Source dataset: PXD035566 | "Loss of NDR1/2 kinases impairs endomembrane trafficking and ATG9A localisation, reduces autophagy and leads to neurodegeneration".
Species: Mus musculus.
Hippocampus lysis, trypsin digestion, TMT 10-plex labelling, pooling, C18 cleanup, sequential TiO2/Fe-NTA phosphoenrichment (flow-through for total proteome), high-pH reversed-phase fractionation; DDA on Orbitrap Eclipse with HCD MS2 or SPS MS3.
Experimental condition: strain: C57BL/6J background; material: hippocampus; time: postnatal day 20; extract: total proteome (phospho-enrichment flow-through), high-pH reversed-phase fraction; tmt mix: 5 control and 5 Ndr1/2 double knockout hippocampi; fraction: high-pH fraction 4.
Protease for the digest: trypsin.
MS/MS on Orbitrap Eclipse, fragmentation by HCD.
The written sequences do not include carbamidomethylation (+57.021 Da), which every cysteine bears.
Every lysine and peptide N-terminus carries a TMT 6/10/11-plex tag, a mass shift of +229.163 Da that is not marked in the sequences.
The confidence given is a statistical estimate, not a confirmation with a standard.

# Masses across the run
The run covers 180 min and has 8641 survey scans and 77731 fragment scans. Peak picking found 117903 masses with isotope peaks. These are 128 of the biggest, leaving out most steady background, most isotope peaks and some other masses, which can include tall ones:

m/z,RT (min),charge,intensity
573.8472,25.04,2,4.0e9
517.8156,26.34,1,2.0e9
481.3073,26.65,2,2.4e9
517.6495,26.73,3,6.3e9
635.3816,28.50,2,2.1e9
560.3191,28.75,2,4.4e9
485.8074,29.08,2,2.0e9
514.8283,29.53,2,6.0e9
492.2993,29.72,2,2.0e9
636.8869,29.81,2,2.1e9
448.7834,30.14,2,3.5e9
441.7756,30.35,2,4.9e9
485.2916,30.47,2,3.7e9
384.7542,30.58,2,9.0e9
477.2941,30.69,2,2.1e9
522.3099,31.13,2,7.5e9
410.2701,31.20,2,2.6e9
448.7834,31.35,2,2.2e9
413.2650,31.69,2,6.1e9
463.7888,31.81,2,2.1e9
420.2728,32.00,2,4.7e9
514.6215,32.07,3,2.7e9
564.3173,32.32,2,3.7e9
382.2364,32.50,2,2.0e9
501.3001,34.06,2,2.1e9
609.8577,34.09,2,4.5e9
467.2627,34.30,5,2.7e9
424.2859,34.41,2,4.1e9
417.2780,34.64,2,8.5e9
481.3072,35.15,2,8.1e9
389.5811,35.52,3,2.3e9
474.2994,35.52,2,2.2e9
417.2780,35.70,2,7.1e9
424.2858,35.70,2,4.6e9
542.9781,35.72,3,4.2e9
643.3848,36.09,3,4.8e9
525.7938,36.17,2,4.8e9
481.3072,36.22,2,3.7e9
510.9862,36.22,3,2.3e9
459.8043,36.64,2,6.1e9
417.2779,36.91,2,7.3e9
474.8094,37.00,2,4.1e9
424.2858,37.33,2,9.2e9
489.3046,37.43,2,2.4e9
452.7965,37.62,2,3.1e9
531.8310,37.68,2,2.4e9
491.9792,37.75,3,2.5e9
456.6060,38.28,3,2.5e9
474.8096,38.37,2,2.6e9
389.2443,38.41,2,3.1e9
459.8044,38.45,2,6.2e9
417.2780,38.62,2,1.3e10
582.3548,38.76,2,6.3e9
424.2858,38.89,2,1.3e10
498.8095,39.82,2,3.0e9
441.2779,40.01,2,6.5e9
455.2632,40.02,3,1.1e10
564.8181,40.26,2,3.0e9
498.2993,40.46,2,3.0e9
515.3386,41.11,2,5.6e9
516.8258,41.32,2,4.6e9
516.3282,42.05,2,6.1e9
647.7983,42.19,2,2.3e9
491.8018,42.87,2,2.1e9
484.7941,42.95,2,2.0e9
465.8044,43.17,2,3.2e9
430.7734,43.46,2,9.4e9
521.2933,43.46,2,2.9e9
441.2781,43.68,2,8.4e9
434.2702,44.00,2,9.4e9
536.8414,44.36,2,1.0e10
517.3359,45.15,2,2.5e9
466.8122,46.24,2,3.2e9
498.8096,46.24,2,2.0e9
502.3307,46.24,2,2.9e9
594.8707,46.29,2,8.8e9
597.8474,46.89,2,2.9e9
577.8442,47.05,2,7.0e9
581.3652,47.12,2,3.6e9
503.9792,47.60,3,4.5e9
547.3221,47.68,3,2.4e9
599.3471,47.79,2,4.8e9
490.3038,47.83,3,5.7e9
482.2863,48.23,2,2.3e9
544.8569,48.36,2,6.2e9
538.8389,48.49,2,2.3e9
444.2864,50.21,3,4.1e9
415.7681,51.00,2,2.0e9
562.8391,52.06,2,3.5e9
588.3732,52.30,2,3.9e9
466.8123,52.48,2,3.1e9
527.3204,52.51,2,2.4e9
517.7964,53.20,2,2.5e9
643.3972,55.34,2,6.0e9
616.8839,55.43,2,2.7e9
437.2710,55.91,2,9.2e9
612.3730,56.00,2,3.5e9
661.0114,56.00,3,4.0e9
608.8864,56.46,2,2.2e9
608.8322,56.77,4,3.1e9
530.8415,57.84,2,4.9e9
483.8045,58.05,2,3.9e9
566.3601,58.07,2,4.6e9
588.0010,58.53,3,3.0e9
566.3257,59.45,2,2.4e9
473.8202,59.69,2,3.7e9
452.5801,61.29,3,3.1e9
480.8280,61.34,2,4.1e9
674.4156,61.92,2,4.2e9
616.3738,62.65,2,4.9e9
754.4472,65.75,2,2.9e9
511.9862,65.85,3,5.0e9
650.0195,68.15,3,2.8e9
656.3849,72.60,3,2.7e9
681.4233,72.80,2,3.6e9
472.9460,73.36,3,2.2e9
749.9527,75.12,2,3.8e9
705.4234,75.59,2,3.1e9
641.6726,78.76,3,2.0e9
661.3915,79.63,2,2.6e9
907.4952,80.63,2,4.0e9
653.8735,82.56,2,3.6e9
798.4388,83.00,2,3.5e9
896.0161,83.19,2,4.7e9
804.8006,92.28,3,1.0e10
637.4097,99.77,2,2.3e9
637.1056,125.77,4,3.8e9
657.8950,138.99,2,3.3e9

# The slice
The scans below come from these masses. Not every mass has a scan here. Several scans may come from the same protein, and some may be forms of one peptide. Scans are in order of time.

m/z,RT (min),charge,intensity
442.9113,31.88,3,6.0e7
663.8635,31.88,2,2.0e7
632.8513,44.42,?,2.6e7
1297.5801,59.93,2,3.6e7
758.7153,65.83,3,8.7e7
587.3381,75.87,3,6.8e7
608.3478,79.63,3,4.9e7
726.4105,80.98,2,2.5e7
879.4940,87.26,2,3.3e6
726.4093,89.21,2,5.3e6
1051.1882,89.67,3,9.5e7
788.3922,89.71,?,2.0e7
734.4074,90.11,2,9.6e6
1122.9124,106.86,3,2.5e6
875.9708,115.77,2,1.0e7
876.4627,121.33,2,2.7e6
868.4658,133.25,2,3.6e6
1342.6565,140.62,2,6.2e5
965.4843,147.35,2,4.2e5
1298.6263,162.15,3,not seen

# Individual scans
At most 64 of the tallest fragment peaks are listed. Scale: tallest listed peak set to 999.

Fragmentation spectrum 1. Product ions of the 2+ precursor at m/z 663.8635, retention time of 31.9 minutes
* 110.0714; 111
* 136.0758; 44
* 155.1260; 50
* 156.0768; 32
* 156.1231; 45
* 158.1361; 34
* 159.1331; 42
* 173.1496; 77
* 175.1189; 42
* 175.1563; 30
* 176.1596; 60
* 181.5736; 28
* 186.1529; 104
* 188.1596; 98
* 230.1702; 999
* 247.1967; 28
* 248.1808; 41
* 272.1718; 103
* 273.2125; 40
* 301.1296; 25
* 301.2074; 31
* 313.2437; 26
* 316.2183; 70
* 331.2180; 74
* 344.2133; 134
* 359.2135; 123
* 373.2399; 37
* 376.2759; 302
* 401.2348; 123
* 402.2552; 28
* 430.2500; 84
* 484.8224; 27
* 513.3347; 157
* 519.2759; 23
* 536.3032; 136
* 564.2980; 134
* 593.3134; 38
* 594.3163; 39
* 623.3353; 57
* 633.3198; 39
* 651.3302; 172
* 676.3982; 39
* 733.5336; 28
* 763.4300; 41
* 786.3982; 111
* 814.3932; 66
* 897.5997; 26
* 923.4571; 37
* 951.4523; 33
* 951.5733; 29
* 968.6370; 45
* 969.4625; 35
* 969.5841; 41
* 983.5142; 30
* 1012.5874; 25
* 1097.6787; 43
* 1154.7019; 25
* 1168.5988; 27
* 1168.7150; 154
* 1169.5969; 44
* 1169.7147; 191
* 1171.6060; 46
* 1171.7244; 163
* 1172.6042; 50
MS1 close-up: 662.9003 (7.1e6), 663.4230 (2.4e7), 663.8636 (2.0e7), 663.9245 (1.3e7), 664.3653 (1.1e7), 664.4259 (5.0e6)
Possible peptides:
1) NGYSYHK | 99%
Source protein: Contactin-1 (Cntn1, P12960)
Explained peaks: 376.2759 y1 +K; 513.3347 y2 +H; 676.3982 y3 +Y; 763.4300 y4 +S; 983.5142 y6 +GY; 344.2133 b1 +N; 401.2348 b2 +G; 564.2980 b3 +Y; 651.3302 b4 +S; 814.3932 b5 +Y; 951.4523 b6 +H; 633.3198 b4-H2O; 316.2183 a1; 373.2399 a2; 536.3032 a3; 623.3353 a4; 786.3982 a5; 923.4571 a6; 110.0714 H immonium; 136.0758 Y immonium; 230.1702 tag ion

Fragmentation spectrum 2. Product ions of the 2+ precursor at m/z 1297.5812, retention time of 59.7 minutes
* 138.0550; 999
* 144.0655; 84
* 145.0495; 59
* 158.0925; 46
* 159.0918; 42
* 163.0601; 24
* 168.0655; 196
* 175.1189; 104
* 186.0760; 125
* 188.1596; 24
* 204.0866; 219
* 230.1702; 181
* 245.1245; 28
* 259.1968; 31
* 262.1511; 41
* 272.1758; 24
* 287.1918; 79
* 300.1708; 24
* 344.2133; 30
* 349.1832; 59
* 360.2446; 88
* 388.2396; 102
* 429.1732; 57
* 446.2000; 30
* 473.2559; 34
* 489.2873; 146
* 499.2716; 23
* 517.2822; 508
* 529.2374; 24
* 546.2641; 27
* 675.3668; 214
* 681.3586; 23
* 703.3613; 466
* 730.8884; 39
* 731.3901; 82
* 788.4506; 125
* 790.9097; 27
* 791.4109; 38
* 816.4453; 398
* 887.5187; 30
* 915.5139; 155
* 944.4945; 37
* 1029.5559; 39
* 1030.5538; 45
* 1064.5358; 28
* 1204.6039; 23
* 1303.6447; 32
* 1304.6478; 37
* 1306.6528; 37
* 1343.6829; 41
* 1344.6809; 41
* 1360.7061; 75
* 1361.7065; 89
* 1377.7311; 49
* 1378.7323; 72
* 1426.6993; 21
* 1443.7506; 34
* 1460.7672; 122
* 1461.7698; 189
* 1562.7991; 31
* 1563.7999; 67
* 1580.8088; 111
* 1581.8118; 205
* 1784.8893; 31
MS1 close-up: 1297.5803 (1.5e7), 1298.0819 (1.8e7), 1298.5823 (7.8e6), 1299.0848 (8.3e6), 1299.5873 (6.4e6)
Possible peptides:
1) GTEWLVN[Glycan:HexNAc2Hex5]SSR | 90%
Source protein: Contactin-1 (Cntn1, P12960)
Explained peaks: 175.1189 y1 +R; 262.1511 y2 +S; 349.1832 y3 +S; 287.1918 b1 +G; 388.2396 b2 +T; 517.2822 b3 +E; 703.3613 b4 +W; 816.4453 b5 +L; 915.5139 b6 +V; 1029.5559 b7 +N; 158.0925 y1-NH3; 245.1245 y2-NH3; 446.2000 y4-NH3; 499.2716 b3-H2O; 259.1968 a1; 360.2446 a2; 489.2873 a3; 675.3668 a4; 788.4506 a5; 887.5187 a6; 138.0550 HexNAc fragment; 144.0655 HexNAc fragment; 168.0655 HexNAc-2H2O; 186.0760 HexNAc-H2O; 204.0866 HexNAc; 790.9097 Y1 2+; 1377.7311 Y0; 1580.8088 Y1; 272.1758 WL-CO internal; 300.1708 WL internal; 159.0918 W immonium; 230.1702 tag ion; 791.4109 Y1 2+ 13C; 1030.5538 b7 13C; 1378.7323 Y0 13C; 1581.8118 Y1 13C

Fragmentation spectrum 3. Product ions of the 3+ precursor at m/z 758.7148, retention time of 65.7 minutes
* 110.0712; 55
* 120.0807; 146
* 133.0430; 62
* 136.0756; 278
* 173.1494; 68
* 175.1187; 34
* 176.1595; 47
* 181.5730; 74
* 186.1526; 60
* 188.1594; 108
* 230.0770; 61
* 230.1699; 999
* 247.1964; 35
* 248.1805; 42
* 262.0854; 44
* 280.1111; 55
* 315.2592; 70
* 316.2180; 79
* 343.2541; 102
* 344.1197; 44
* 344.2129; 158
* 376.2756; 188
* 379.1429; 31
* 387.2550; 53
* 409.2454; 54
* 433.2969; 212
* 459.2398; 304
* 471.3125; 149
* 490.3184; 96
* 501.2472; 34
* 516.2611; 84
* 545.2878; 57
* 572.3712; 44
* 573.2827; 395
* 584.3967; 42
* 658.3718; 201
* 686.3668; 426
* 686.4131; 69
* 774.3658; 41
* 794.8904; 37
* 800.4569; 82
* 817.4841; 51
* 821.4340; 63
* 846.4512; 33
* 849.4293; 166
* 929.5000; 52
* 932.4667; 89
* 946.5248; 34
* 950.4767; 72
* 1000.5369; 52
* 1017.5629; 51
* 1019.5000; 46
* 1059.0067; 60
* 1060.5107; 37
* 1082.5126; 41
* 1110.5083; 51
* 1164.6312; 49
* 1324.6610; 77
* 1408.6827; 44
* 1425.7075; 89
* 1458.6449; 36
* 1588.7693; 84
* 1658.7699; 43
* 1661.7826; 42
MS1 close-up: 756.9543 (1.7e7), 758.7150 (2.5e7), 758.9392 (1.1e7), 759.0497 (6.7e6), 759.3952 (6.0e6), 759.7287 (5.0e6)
Possible peptides:
1) NDGGIYTCFAENNRGK | 99%
Source protein: Contactin-1 (Cntn1, P12960)
Explained peaks: 376.2756 y1 +K; 433.2969 y2 +G; 817.4841 y5 +NNR; 409.2454 y5 2+; 946.5248 y6 +E; 1017.5629 y7 +A; 1164.6312 y8 +F; 1324.6610 y9 +C; 1425.7075 y10 +T; 1588.7693 y11 +Y; 794.8904 y11 2+; 344.2129 b1 +N; 459.2398 b2 +D; 516.2611 b3 +G; 573.2827 b4 +G; 686.3668 b5 +I; 849.4293 b6 +Y; 950.4767 b7 +T; 1110.5083 b8 +C; 572.3712 y3-NH3; 686.4131 y4-NH3; 800.4569 y5-NH3; 929.5000 y6-NH3; 1000.5369 y7-NH3; 1408.6827 y10-NH3; 932.4667 b7-H2O; 316.2180 a1; 545.2878 a4; 658.3718 a5; 821.4340 a6; 1082.5126 a8; 230.0770 DGG internal; 262.0854 TC internal; 379.1429 CFA internal; 120.0807 F immonium; 133.0430 C(cam) immonium; 136.0756 Y immonium; 230.1699 tag ion

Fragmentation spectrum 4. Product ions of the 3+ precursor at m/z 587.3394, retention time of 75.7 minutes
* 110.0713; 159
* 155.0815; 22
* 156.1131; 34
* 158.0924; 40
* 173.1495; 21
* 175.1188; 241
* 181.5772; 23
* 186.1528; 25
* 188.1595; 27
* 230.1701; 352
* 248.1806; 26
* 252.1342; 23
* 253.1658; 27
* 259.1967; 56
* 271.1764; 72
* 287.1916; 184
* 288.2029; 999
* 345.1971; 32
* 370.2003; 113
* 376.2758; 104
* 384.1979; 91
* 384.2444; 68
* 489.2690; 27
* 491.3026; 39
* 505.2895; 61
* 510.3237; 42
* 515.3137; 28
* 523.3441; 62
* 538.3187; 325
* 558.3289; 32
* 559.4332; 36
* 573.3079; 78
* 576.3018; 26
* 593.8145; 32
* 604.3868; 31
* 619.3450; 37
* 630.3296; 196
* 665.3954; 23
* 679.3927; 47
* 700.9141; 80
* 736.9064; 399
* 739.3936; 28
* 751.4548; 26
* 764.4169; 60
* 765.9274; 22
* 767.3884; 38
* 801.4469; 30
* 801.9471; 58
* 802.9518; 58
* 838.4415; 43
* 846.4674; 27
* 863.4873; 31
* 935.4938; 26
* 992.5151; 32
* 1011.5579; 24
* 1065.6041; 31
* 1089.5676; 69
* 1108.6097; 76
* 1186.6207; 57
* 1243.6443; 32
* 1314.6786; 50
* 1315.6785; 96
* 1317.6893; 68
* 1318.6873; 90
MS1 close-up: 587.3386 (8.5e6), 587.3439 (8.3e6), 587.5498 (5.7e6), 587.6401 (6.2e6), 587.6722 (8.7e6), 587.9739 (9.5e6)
Possible peptides:
1) GPPGPPGGLRIEDIR | 99%
Source protein: Contactin-1 (Cntn1, P12960)
Explained peaks: 175.1188 y1 +R; 288.2029 y2 +I; 287.1916 b1 +G; 384.2444 b2 +P; 538.3187 b4 +PG; 846.4674 b8; 558.3289 b10 2+ +LR; 679.3927 b12 2+ +IE; 736.9064 b13 2+ +D; 158.0924 y1-NH3; 271.1764 y2-NH3; 1011.5579 y9-NH3; 1108.6097 y10-NH3; 259.1967 a1; 510.3237 a4; 155.0815 PG internal; 252.1342 PPG internal; 230.1701 tag ion

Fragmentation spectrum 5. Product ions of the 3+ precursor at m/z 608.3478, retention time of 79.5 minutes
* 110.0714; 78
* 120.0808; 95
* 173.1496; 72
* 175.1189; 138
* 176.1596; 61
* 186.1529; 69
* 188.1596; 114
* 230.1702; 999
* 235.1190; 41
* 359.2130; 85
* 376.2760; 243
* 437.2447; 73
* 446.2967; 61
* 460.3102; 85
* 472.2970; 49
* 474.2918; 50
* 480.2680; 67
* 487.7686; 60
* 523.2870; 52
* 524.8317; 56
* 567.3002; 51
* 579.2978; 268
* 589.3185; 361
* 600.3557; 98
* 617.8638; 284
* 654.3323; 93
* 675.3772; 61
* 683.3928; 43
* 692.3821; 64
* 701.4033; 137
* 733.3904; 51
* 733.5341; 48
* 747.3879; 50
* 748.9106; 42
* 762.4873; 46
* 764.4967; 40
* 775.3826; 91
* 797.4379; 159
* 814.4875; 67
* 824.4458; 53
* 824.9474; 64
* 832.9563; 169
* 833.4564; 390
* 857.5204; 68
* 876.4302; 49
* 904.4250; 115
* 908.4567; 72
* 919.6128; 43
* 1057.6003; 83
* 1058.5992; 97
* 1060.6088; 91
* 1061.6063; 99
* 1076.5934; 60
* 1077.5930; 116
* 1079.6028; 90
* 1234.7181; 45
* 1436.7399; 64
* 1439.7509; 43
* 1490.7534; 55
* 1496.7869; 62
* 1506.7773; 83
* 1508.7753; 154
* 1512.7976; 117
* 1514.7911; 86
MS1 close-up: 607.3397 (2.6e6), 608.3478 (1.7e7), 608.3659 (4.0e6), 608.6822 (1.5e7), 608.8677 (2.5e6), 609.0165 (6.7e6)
Possible peptides:
1) PFDGEEWKK | 99%
Source protein: Contactin-1 (Cntn1, P12960)
Explained peaks: 376.2760 y1 +K; 733.5341 y2 +K; 919.6128 y3 +W; 460.3102 y3 2+; 524.8317 y4 2+ +E; 1234.7181 y6 +GE; 617.8638 y6 2+; 675.3772 y7 2+ +D; 748.9106 y8 2+ +F; 474.2918 b2 +PF; 589.3185 b3 +D; 775.3826 b5 +GE; 904.4250 b6 +E; 446.2967 a2; 747.3879 a5; 876.4302 a6; 120.0808 F immonium; 230.1702 tag ion

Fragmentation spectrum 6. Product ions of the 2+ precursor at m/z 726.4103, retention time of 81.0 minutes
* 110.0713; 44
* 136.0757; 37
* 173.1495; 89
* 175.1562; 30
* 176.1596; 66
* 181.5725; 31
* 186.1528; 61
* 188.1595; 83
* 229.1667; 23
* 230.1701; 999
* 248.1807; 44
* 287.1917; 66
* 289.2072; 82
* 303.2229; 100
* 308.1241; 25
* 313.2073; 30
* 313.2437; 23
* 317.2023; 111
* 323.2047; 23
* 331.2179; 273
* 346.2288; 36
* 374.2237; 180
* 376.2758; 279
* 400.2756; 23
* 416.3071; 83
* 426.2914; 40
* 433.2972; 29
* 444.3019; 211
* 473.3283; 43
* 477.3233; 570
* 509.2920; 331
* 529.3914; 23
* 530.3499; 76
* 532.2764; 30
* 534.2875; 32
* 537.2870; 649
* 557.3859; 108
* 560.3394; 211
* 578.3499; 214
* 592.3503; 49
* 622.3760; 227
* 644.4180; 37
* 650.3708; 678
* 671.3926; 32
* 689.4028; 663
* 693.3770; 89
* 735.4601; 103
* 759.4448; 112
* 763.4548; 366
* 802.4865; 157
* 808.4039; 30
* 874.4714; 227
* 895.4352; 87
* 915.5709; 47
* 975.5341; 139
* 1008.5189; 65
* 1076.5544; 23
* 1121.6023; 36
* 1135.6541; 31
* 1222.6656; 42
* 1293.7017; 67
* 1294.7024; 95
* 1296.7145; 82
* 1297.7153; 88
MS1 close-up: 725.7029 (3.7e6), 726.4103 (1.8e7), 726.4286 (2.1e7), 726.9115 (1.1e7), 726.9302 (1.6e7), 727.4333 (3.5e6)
Possible peptides:
1) TILSDDW[Oxidation]K | 90%
Source protein: Contactin-1 (Cntn1, P12960)
Explained peaks: 376.2758 y1 +K; 578.3499 y2 +W[Oxidation]; 693.3770 y3 +D; 808.4039 y4 +D; 895.4352 y5 +S; 1008.5189 y6 +L; 1121.6023 y7 +I; 331.2179 b1 +T; 444.3019 b2 +I; 557.3859 b3 +L; 644.4180 b4 +S; 759.4448 b5 +D; 874.4714 b6 +D; 1076.5544 b7 +W[Oxidation]; 560.3394 y2-H2O; 426.2914 b2-H2O; 303.2229 a1; 416.3071 a2; 529.3914 a3; 230.1701 tag ion

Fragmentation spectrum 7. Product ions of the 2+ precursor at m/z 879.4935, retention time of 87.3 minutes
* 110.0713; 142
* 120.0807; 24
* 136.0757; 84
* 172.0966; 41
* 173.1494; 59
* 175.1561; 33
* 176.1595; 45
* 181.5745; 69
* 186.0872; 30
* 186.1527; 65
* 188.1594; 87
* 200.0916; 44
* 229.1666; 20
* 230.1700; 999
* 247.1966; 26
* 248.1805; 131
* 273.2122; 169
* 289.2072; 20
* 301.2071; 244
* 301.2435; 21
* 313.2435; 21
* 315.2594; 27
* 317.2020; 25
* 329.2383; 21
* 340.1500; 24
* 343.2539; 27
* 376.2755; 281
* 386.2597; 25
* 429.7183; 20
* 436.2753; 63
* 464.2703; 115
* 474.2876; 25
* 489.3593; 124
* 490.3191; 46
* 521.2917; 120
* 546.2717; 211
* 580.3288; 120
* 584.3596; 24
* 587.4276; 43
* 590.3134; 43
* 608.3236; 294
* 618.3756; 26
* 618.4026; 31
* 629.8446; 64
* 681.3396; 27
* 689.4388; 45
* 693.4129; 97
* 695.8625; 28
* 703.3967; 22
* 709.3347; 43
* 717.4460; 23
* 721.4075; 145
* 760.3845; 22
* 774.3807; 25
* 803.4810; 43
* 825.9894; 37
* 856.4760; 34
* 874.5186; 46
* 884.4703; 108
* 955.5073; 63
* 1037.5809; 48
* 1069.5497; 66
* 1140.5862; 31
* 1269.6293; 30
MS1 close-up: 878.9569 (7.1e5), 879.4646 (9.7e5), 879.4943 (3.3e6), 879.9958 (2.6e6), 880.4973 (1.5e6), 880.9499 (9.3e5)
Possible peptides:
1) AYGSIYANAELK | 99%
Source protein: Contactin-1 (Cntn1, P12960)
Explained peaks: 376.2755 y1 +K; 489.3593 y2 +L; 618.4026 y3 +E; 689.4388 y4 +A; 803.4810 y5 +N; 874.5186 y6 +A; 1037.5809 y7 +Y; 301.2071 b1 +A; 464.2703 b2 +Y; 521.2917 b3 +G; 608.3236 b4 +S; 721.4075 b5 +I; 884.4703 b6 +Y; 955.5073 b7 +A; 1069.5497 b8 +N; 1140.5862 b9 +A; 1269.6293 b10 +E; 590.3134 b4-H2O; 703.3967 b5-H2O; 273.2122 a1; 436.2753 a2; 580.3288 a4; 693.4129 a5; 856.4760 a6; 186.0872 AN internal; 136.0757 Y immonium; 230.1700 tag ion

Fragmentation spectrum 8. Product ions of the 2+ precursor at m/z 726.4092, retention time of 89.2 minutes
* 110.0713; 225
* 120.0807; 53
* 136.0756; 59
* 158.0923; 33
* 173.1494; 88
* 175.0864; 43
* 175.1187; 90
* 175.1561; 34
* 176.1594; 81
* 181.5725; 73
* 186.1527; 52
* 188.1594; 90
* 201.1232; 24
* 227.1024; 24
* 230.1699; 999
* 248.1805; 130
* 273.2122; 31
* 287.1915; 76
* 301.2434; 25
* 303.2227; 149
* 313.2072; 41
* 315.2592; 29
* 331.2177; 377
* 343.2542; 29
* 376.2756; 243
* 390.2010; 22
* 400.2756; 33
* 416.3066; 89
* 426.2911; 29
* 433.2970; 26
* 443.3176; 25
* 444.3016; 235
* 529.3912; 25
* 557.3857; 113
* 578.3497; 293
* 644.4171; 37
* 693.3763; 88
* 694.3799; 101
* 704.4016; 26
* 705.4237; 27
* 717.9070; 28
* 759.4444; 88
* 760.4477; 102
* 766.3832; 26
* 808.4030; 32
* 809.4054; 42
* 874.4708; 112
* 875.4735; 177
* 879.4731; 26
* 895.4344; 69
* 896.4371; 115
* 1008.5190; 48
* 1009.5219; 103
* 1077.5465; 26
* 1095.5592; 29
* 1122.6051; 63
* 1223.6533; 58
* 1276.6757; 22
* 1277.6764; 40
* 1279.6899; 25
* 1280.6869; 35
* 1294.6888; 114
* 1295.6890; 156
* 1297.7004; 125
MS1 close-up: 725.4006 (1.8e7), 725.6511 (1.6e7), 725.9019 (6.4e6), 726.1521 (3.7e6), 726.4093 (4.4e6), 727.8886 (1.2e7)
Same precursor as scan 6, but 8 min later. Shared peaks include scan 6's b5, b6, y1, y2, y3, y4, y5 and y6.
Possible peptides:
1) TILSDDW[Oxidation]K | 90%
Source protein: Contactin-1 (Cntn1, P12960)
Explained peaks: 376.2756 y1 +K; 578.3497 y2 +W[Oxidation]; 693.3763 y3 +D; 808.4030 y4 +D; 895.4344 y5 +S; 1008.5190 y6 +L; 331.2177 b1 +T; 444.3016 b2 +I; 557.3857 b3 +L; 644.4171 b4 +S; 759.4444 b5 +D; 874.4708 b6 +D; 426.2911 b2-H2O; 303.2227 a1; 416.3066 a2; 529.3912 a3; 230.1699 tag ion

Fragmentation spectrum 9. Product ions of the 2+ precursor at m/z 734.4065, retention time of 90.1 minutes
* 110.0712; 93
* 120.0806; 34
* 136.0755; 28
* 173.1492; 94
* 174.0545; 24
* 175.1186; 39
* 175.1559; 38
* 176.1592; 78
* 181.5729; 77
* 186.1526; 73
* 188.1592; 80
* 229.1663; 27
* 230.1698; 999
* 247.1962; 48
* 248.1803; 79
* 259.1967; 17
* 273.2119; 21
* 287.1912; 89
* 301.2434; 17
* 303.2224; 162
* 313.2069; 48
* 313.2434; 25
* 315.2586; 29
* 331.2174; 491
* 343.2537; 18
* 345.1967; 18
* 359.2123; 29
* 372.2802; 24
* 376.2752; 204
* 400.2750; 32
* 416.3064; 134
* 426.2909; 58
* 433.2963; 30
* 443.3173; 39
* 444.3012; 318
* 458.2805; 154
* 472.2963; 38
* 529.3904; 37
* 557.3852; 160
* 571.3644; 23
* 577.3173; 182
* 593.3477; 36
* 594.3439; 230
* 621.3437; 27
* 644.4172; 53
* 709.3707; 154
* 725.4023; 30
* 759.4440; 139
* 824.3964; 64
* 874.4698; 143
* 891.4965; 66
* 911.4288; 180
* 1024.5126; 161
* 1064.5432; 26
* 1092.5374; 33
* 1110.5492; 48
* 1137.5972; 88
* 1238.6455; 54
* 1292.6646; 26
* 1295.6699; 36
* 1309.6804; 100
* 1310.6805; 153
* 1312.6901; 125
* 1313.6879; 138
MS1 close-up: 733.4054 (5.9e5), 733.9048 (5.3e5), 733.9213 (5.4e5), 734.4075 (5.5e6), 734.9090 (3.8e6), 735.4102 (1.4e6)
Compared with scan 6, the neutral mass is about 15.99 Da heavier. Shared peaks include that scan's b1, b2, b3, b4, b5, b6 and y1. Moved by the same mass: scan 6's b7 to 1092.5374, y2 to 594.3439, y3 to 709.3707, y4 to 824.3964, y5 to 911.4288.
Possible peptides:
1) TILSDDW[Dioxidation]K | 90%
Source protein: Contactin-1 (Cntn1, P12960)
Explained peaks: 376.2752 y1 +K; 594.3439 y2 +W[Dioxidation]; 709.3707 y3 +D; 824.3964 y4 +D; 911.4288 y5 +S; 1024.5126 y6 +L; 1137.5972 y7 +I; 331.2174 b1 +T; 444.3012 b2 +I; 557.3852 b3 +L; 644.4172 b4 +S; 759.4440 b5 +D; 874.4698 b6 +D; 1092.5374 b7 +W[Dioxidation]; 577.3173 y2-NH3; 426.2909 b2-H2O; 303.2224 a1; 416.3064 a2; 529.3904 a3; 1064.5432 a7; 725.4023 p-H2O 2+; 230.1698 tag ion

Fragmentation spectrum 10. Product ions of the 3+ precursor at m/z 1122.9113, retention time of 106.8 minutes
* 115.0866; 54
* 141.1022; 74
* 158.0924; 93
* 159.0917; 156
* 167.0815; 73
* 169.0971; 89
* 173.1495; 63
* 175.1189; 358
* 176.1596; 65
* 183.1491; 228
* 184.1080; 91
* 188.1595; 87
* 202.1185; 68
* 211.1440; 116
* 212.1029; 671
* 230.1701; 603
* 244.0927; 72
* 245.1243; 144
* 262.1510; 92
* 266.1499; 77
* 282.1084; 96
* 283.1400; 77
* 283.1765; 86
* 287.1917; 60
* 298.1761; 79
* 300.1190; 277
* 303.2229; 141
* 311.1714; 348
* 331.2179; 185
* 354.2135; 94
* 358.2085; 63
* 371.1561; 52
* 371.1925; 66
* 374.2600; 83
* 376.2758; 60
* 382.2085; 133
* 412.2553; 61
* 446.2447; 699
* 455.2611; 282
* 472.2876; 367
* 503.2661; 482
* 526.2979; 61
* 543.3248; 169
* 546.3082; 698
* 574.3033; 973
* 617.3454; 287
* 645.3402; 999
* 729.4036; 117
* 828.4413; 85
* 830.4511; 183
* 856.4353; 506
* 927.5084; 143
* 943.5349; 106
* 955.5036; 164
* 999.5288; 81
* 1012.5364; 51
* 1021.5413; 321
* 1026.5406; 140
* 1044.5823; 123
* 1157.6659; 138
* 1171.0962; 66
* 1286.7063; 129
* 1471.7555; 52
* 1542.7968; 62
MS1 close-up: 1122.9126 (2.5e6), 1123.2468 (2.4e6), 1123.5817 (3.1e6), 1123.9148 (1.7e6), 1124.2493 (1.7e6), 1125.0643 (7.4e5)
Possible peptides:
1) TDGAAPNVAPSDVGGGGGTNRELTITWAPLSR | 99%
Source protein: Contactin-1 (Cntn1, P12960)
Explained peaks: 175.1189 y1 +R; 262.1510 y2 +S; 472.2876 y4 +PL; 543.3248 y5 +A; 729.4036 y6 +W; 830.4511 y7 +T; 943.5349 y8 +I; 1044.5823 y9 +T; 1157.6659 y10 +L; 1286.7063 y11 +E; 1021.5413 y20 2+; 1171.0962 y23 2+ +PSD; 331.2179 b1 +T; 446.2447 b2 +D; 503.2661 b3 +G; 574.3033 b4 +A; 645.3402 b5 +A; 856.4353 b7 +PN; 955.5036 b8 +V; 1026.5406 b9 +A; 158.0924 y1-NH3; 245.1243 y2-NH3; 358.2085 y3-NH3; 455.2611 y4-NH3; 526.2979 y5-NH3; 1012.5364 y20-H2O 2+; 303.2229 a1; 546.3082 a4; 617.3454 a5; 828.4413 a7; 927.5084 a8; 141.1022 AP-CO internal; 169.0971 AP internal; 183.1491 PL-CO internal; 184.1080 PN-CO internal; 211.1440 PL internal; 212.1029 PN internal; 244.0927 DGA internal; 282.1084 PSD-H2O internal; 283.1400 APN internal; 298.1761 PLS internal; 300.1190 PSD internal; 311.1714 PNV internal; 371.1561 APSD internal; 382.2085 APNV internal; 159.0917 W immonium; 230.1701 tag ion

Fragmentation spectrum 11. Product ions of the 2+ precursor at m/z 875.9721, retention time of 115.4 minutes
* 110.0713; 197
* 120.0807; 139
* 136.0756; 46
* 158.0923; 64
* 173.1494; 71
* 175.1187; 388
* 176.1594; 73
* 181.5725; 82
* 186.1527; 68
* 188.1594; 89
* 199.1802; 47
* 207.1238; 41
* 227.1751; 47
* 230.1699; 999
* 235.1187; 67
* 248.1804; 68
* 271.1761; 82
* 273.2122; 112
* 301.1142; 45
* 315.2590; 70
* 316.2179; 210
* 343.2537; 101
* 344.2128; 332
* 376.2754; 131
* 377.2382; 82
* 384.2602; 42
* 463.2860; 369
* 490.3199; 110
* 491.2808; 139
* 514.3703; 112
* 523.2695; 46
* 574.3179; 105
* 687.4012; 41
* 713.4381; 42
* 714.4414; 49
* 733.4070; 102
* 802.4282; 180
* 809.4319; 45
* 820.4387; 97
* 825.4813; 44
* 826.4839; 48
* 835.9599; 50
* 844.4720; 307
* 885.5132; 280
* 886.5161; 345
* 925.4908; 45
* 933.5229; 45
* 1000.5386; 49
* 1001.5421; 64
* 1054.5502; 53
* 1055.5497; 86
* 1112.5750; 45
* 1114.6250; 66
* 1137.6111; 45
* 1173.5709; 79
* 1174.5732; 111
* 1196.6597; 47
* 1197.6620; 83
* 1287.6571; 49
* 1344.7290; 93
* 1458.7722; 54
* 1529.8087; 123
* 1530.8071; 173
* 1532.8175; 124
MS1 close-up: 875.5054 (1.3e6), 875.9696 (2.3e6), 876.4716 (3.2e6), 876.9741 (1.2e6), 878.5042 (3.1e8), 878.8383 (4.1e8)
Possible peptides:
1) NFM[Oxidation]LDANGELLIR | 99%
Source protein: Contactin-1 (Cntn1, P12960)
Explained peaks: 175.1187 y1 +R; 514.3703 y4 +LLI; 885.5132 y8; 1000.5386 y9 +D; 344.2128 b1 +N; 491.2808 b2 +F; 158.0923 y1-NH3; 271.1761 y2-NH3; 384.2602 y3-NH3; 1196.6597 y11-CH4SO; 574.3179 b3-CH4SO; 687.4012 b4-CH4SO; 802.4282 b5-CH4SO; 1173.5709 b9-CH4SO; 316.2179 a1; 463.2860 a2; 301.1142 DAN internal; 120.0807 F immonium; 230.1699 tag ion; 1174.5732 b9-CH4SO 13C

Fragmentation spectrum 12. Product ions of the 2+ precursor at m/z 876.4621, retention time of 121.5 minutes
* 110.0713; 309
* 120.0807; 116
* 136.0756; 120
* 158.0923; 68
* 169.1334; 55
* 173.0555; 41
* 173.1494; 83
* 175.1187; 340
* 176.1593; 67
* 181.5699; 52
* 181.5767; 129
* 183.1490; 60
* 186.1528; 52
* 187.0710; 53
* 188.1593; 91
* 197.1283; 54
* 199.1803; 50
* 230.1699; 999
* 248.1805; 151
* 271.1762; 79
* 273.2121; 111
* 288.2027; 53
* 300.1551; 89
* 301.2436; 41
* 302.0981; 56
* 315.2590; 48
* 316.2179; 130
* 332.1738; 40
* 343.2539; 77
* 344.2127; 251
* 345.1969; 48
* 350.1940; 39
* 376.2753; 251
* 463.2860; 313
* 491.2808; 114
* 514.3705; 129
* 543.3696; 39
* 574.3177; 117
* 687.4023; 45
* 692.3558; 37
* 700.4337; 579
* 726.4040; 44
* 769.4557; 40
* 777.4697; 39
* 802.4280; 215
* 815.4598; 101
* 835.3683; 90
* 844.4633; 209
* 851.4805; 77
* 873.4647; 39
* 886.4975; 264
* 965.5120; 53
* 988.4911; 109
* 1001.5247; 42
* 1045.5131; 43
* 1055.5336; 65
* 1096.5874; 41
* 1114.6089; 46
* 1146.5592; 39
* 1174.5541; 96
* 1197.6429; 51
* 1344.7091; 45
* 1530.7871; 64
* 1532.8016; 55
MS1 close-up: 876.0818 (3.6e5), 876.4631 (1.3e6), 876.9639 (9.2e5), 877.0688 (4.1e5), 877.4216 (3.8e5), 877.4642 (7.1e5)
Relative to scan 11, the neutral mass is about 0.98 Da heavier. The peaks in common include scan 11's b1, b2, y1 and y4. Moved by the same mass: that scan's y8 to 886.4975, y9 to 1001.5247.
Possible peptides:
1) NFM[Oxidation]LDAN[Deamidated]GELLIR | 99%
Source protein: Contactin-1 (Cntn1, P12960)
Explained peaks: 175.1187 y1 +R; 288.2027 y2 +I; 514.3705 y4 +LL; 700.4337 y6 +GE; 815.4598 y7 +N[Deamidated]; 886.4975 y8 +A; 1001.5247 y9 +D; 1114.6089 y10 +L; 344.2127 b1 +N; 491.2808 b2 +F; 158.0923 y1-NH3; 271.1762 y2-NH3; 1197.6429 y11-CH4SO; 1344.7091 y12-CH4SO; 574.3177 b3-CH4SO; 687.4023 b4-CH4SO; 802.4280 b5-CH4SO; 873.4647 b6-CH4SO; 988.4911 b7-CH4SO; 1045.5131 b8-CH4SO; 1174.5541 b9-CH4SO; 316.2179 a1; 463.2860 a2; 844.4633 p-CH4SO 2+; 300.1551 LDA internal; 302.0981 DAN[Deamidated] internal; 120.0807 F immonium; 230.1699 tag ion

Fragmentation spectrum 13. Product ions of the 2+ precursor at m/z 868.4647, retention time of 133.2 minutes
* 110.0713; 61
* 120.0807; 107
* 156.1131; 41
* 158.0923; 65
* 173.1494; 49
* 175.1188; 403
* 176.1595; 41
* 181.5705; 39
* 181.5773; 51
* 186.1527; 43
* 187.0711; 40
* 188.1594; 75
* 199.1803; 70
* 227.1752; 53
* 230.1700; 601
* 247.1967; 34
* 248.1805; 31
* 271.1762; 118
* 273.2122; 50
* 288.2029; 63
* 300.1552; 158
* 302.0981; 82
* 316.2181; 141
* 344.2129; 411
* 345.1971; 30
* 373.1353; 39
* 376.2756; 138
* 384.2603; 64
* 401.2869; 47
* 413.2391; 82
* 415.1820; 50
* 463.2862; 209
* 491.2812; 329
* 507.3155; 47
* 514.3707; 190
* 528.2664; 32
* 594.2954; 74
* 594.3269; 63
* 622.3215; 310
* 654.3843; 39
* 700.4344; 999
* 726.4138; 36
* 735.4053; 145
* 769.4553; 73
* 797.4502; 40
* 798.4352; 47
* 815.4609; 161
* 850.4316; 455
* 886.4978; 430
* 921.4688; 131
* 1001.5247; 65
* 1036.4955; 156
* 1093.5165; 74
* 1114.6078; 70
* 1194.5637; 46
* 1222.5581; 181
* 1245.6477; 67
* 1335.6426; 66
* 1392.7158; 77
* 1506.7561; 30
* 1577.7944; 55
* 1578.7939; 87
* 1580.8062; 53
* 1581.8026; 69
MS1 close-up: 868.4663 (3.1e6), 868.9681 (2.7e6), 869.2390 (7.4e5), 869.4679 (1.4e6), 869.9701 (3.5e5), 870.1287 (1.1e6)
Compared with scan 12, this peptide measures about 15.99 Da lighter. Shared peaks include scan 12's y1, y2, y4, y6, y7, y8, y9 and y10.
Possible peptides:
1) NFMLDAN[Deamidated]GELLIR | 99%
Source protein: Contactin-1 (Cntn1, P12960)
Explained peaks: 175.1188 y1 +R; 288.2029 y2 +I; 401.2869 y3 +L; 514.3707 y4 +L; 700.4344 y6 +GE; 815.4609 y7 +N[Deamidated]; 886.4978 y8 +A; 1001.5247 y9 +D; 1114.6078 y10 +L; 1245.6477 y11 +M; 1392.7158 y12 +F; 344.2129 b1 +N; 491.2812 b2 +F; 622.3215 b3 +M; 735.4053 b4 +L; 850.4316 b5 +D; 921.4688 b6 +A; 1036.4955 b7 +N[Deamidated]; 1093.5165 b8 +G; 1222.5581 b9 +E; 1335.6426 b10 +L; 158.0923 y1-NH3; 271.1762 y2-NH3; 384.2603 y3-NH3; 797.4502 y7-H2O; 798.4352 y7-NH3; 316.2181 a1; 463.2862 a2; 594.3269 a3; 1194.5637 a9; 187.0711 DA internal; 199.1803 LL-CO internal; 227.1752 LL internal; 300.1552 LDA internal; 302.0981 DAN[Deamidated] internal; 373.1353 AN[Deamidated]GE internal; 413.2391 GELL internal; 415.1820 LDAN[Deamidated] internal; 120.0807 F immonium; 230.1700 tag ion

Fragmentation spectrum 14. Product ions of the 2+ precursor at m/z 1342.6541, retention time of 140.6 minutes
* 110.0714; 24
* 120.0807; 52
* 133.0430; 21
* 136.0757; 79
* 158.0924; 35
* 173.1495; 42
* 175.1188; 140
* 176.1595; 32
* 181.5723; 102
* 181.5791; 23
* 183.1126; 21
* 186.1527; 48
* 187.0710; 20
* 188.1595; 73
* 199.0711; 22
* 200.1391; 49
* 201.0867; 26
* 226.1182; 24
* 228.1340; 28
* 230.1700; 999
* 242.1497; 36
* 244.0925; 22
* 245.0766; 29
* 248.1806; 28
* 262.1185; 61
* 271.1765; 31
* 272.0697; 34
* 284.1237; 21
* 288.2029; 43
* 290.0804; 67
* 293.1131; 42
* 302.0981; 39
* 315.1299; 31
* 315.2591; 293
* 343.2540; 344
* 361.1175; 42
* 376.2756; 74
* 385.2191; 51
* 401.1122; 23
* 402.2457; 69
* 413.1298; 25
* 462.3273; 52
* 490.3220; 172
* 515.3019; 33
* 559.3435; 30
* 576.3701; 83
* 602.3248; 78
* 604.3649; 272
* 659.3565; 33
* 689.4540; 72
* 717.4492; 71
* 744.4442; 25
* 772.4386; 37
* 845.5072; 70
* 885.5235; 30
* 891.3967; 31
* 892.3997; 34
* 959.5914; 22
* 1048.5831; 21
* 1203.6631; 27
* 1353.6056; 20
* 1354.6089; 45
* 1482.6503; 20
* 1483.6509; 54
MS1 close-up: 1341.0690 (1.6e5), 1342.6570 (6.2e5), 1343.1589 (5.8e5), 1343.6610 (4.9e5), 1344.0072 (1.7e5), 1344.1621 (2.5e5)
Possible peptides:
1) IFNIQLEDEGLYECEAENIR | 99%
Source protein: Contactin-1 (Cntn1, P12960)
Explained peaks: 175.1188 y1 +R; 288.2029 y2 +I; 402.2457 y3 +N; 602.3248 y5 +AE; 891.3967 y7 +CE; 1353.6056 y11; 1482.6503 y12 +E; 343.2540 b1 +I; 490.3220 b2 +F; 604.3649 b3 +N; 717.4492 b4 +I; 845.5072 b5 +Q; 158.0924 y1-NH3; 271.1765 y2-NH3; 385.2191 y3-NH3; 315.2591 a1; 462.3273 a2; 576.3701 a3; 689.4540 a4; 187.0710 EG internal; 200.1391 NI-CO internal; 201.0867 EA internal; 228.1340 NI internal; 242.1497 IQ internal; 244.0925 EN internal; 245.0766 ED internal; 262.1185 FN internal; 272.0697 EC-H2O internal; 290.0804 EC internal; 293.1131 YE internal; 302.0981 DEG internal; 315.1299 AEN internal; 361.1175 CEA internal; 120.0807 F immonium; 133.0430 C(cam) immonium; 136.0757 Y immonium; 230.1700 tag ion; 892.3997 y7 13C

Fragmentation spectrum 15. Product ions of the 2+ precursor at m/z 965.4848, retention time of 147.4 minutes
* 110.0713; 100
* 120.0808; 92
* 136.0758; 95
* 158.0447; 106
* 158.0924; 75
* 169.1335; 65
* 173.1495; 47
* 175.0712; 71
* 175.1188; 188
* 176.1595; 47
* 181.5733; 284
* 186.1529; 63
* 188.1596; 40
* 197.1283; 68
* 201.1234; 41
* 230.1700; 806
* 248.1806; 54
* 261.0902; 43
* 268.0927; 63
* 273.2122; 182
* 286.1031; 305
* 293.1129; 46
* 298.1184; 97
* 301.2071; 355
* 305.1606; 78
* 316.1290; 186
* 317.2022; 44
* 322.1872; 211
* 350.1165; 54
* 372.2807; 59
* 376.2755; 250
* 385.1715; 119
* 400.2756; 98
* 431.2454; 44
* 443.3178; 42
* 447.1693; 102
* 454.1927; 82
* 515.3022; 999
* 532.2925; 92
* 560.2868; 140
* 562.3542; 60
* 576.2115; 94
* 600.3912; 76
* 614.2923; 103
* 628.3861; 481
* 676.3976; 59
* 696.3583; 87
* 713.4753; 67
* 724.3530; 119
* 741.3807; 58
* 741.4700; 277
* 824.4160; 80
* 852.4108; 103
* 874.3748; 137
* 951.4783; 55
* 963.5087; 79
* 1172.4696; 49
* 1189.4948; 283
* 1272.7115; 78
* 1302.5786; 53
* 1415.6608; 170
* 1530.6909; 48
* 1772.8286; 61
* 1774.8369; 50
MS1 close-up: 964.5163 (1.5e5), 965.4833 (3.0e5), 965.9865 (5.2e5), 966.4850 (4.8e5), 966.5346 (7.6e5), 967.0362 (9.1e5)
Possible peptides:
1) AVDLIPW[Dioxidation]MEYEFR | 85%
Source protein: Contactin-1 (Cntn1, P12960)
Explained peaks: 175.1188 y1 +R; 322.1872 y2 +F; 614.2923 y4 +YE; 874.3748 y6 +ME; 1189.4948 y8 +PW[Dioxidation]; 1302.5786 y9 +I; 1415.6608 y10 +L; 1530.6909 y11 +D; 301.2071 b1 +A; 400.2756 b2 +V; 515.3022 b3 +D; 628.3861 b4 +L; 741.4700 b5 +I; 158.0924 y1-NH3; 305.1606 y2-NH3; 1172.4696 y8-NH3; 273.2122 a1; 372.2807 a2; 600.3912 a4; 713.4753 a5; 261.0902 ME internal; 293.1129 EY internal; 316.1290 PW[Dioxidation] internal; 350.1165 W[Dioxidation]M internal; 447.1693 PW[Dioxidation]M internal; 576.2115 PW[Dioxidation]ME internal; 120.0808 F immonium; 136.0758 Y immonium; 230.1700 tag ion

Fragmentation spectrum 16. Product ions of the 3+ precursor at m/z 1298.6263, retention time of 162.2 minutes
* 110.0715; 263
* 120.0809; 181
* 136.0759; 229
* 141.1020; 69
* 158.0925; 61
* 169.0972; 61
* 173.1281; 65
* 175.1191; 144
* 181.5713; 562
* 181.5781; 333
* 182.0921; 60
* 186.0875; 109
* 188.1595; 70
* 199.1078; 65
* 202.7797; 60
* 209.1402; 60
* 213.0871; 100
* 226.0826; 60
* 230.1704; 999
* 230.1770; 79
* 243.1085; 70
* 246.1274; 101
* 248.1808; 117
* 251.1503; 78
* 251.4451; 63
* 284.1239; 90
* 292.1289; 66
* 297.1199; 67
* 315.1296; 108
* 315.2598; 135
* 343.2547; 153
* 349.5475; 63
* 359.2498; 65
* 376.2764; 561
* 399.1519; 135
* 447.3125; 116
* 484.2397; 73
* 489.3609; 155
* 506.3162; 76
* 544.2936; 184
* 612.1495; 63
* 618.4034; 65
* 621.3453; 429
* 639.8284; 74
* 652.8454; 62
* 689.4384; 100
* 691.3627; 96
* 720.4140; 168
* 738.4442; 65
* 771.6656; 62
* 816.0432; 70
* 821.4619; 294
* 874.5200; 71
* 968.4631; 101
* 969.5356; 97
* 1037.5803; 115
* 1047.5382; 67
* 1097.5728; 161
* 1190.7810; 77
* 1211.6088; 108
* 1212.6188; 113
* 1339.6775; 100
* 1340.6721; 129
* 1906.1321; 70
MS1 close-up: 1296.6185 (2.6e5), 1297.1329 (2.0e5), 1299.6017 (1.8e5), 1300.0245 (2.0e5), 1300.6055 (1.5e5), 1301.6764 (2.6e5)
Compared with scan 7, the neutral mass is about 2135.88 Da heavier. Recurring here: scan 7's y1, y2, y3, y4, y6 and y7.
Possible peptides:
1) LYDVTFENAGM[Oxidation]YQCIAEN[Deamidated]AYGSIYANAELK | 55%
2) LYDVTFEN[Deamidated]AGM[Oxidation]YQCIAENAYGSIYANAELK | 15%
3) LYDVTFENAGM[Oxidation]YQ[Deamidated]CIAENAYGSIYANAELK | 10%
Source protein: Contactin-1 (Cntn1, P12960)
Explained peaks under the best match: 376.2764 y1 +K; 489.3609 y2 +L; 618.4034 y3 +E; 689.4384 y4 +A; 874.5200 y6 +AN; 1037.5803 y7 +Y; 343.2547 b1 +L; 506.3162 b2 +Y; 621.3453 b3 +D; 720.4140 b4 +V; 821.4619 b5 +T; 1097.5728 b7 +FE; 1211.6088 b8 +N; 1339.6775 b10 +AG; 359.2498 y1-NH3; 315.2598 a1; 243.1085 NAG internal; 292.1289 AYG internal; 297.1199 ENA-H2O internal; 315.1296 ENA internal; 120.0809 F immonium; 136.0759 Y immonium; 230.1704 tag ion; 1212.6188 b8 13C; 1340.6721 b10 13C

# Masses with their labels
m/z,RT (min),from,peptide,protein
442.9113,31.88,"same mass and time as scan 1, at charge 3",NGYSYHK,Cntn1
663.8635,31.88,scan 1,NGYSYHK,Cntn1
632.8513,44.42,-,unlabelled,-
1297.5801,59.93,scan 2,GTEWLVN[Glycan:HexNAc2Hex5]SSR,Cntn1
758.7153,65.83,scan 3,NDGGIYTCFAENNRGK,Cntn1
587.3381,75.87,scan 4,GPPGPPGGLRIEDIR,Cntn1
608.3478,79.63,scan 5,PFDGEEWKK,Cntn1
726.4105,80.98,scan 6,TILSDDW[Oxidation]K,Cntn1
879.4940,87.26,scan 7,AYGSIYANAELK,Cntn1
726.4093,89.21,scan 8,TILSDDW[Oxidation]K,Cntn1
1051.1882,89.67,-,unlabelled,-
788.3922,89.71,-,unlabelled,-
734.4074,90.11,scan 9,TILSDDW[Dioxidation]K,Cntn1
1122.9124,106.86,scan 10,TDGAAPNVAPSDVGGGGGTNRELTITWAPLSR,Cntn1
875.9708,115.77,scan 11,NFM[Oxidation]LDANGELLIR,Cntn1
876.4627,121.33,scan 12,NFM[Oxidation]LDAN[Deamidated]GELLIR,Cntn1
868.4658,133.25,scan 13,NFMLDAN[Deamidated]GELLIR,Cntn1
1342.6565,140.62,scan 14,IFNIQLEDEGLYECEAENIR,Cntn1
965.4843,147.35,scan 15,AVDLIPW[Dioxidation]MEYEFR,Cntn1
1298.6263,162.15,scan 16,LYDVTFENAGM[Oxidation]YQCIAEN[Deamidated]AYGSIYANAELK (uncertain),Cntn1

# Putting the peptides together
- Scans 1, 2, 3, 4, 5, 6, 7, 8, 9, 10, 11, 12, 13, 14, 15 and 16: 12 peptides of Contactin-1 (Cntn1, P12960). These scans cover residues 297-316, 367-373, 378-407, 451-460, 477-492, 561-573, 604-618, 645-652, 670-682, 703-734 and 750-758 of its 1020 residues.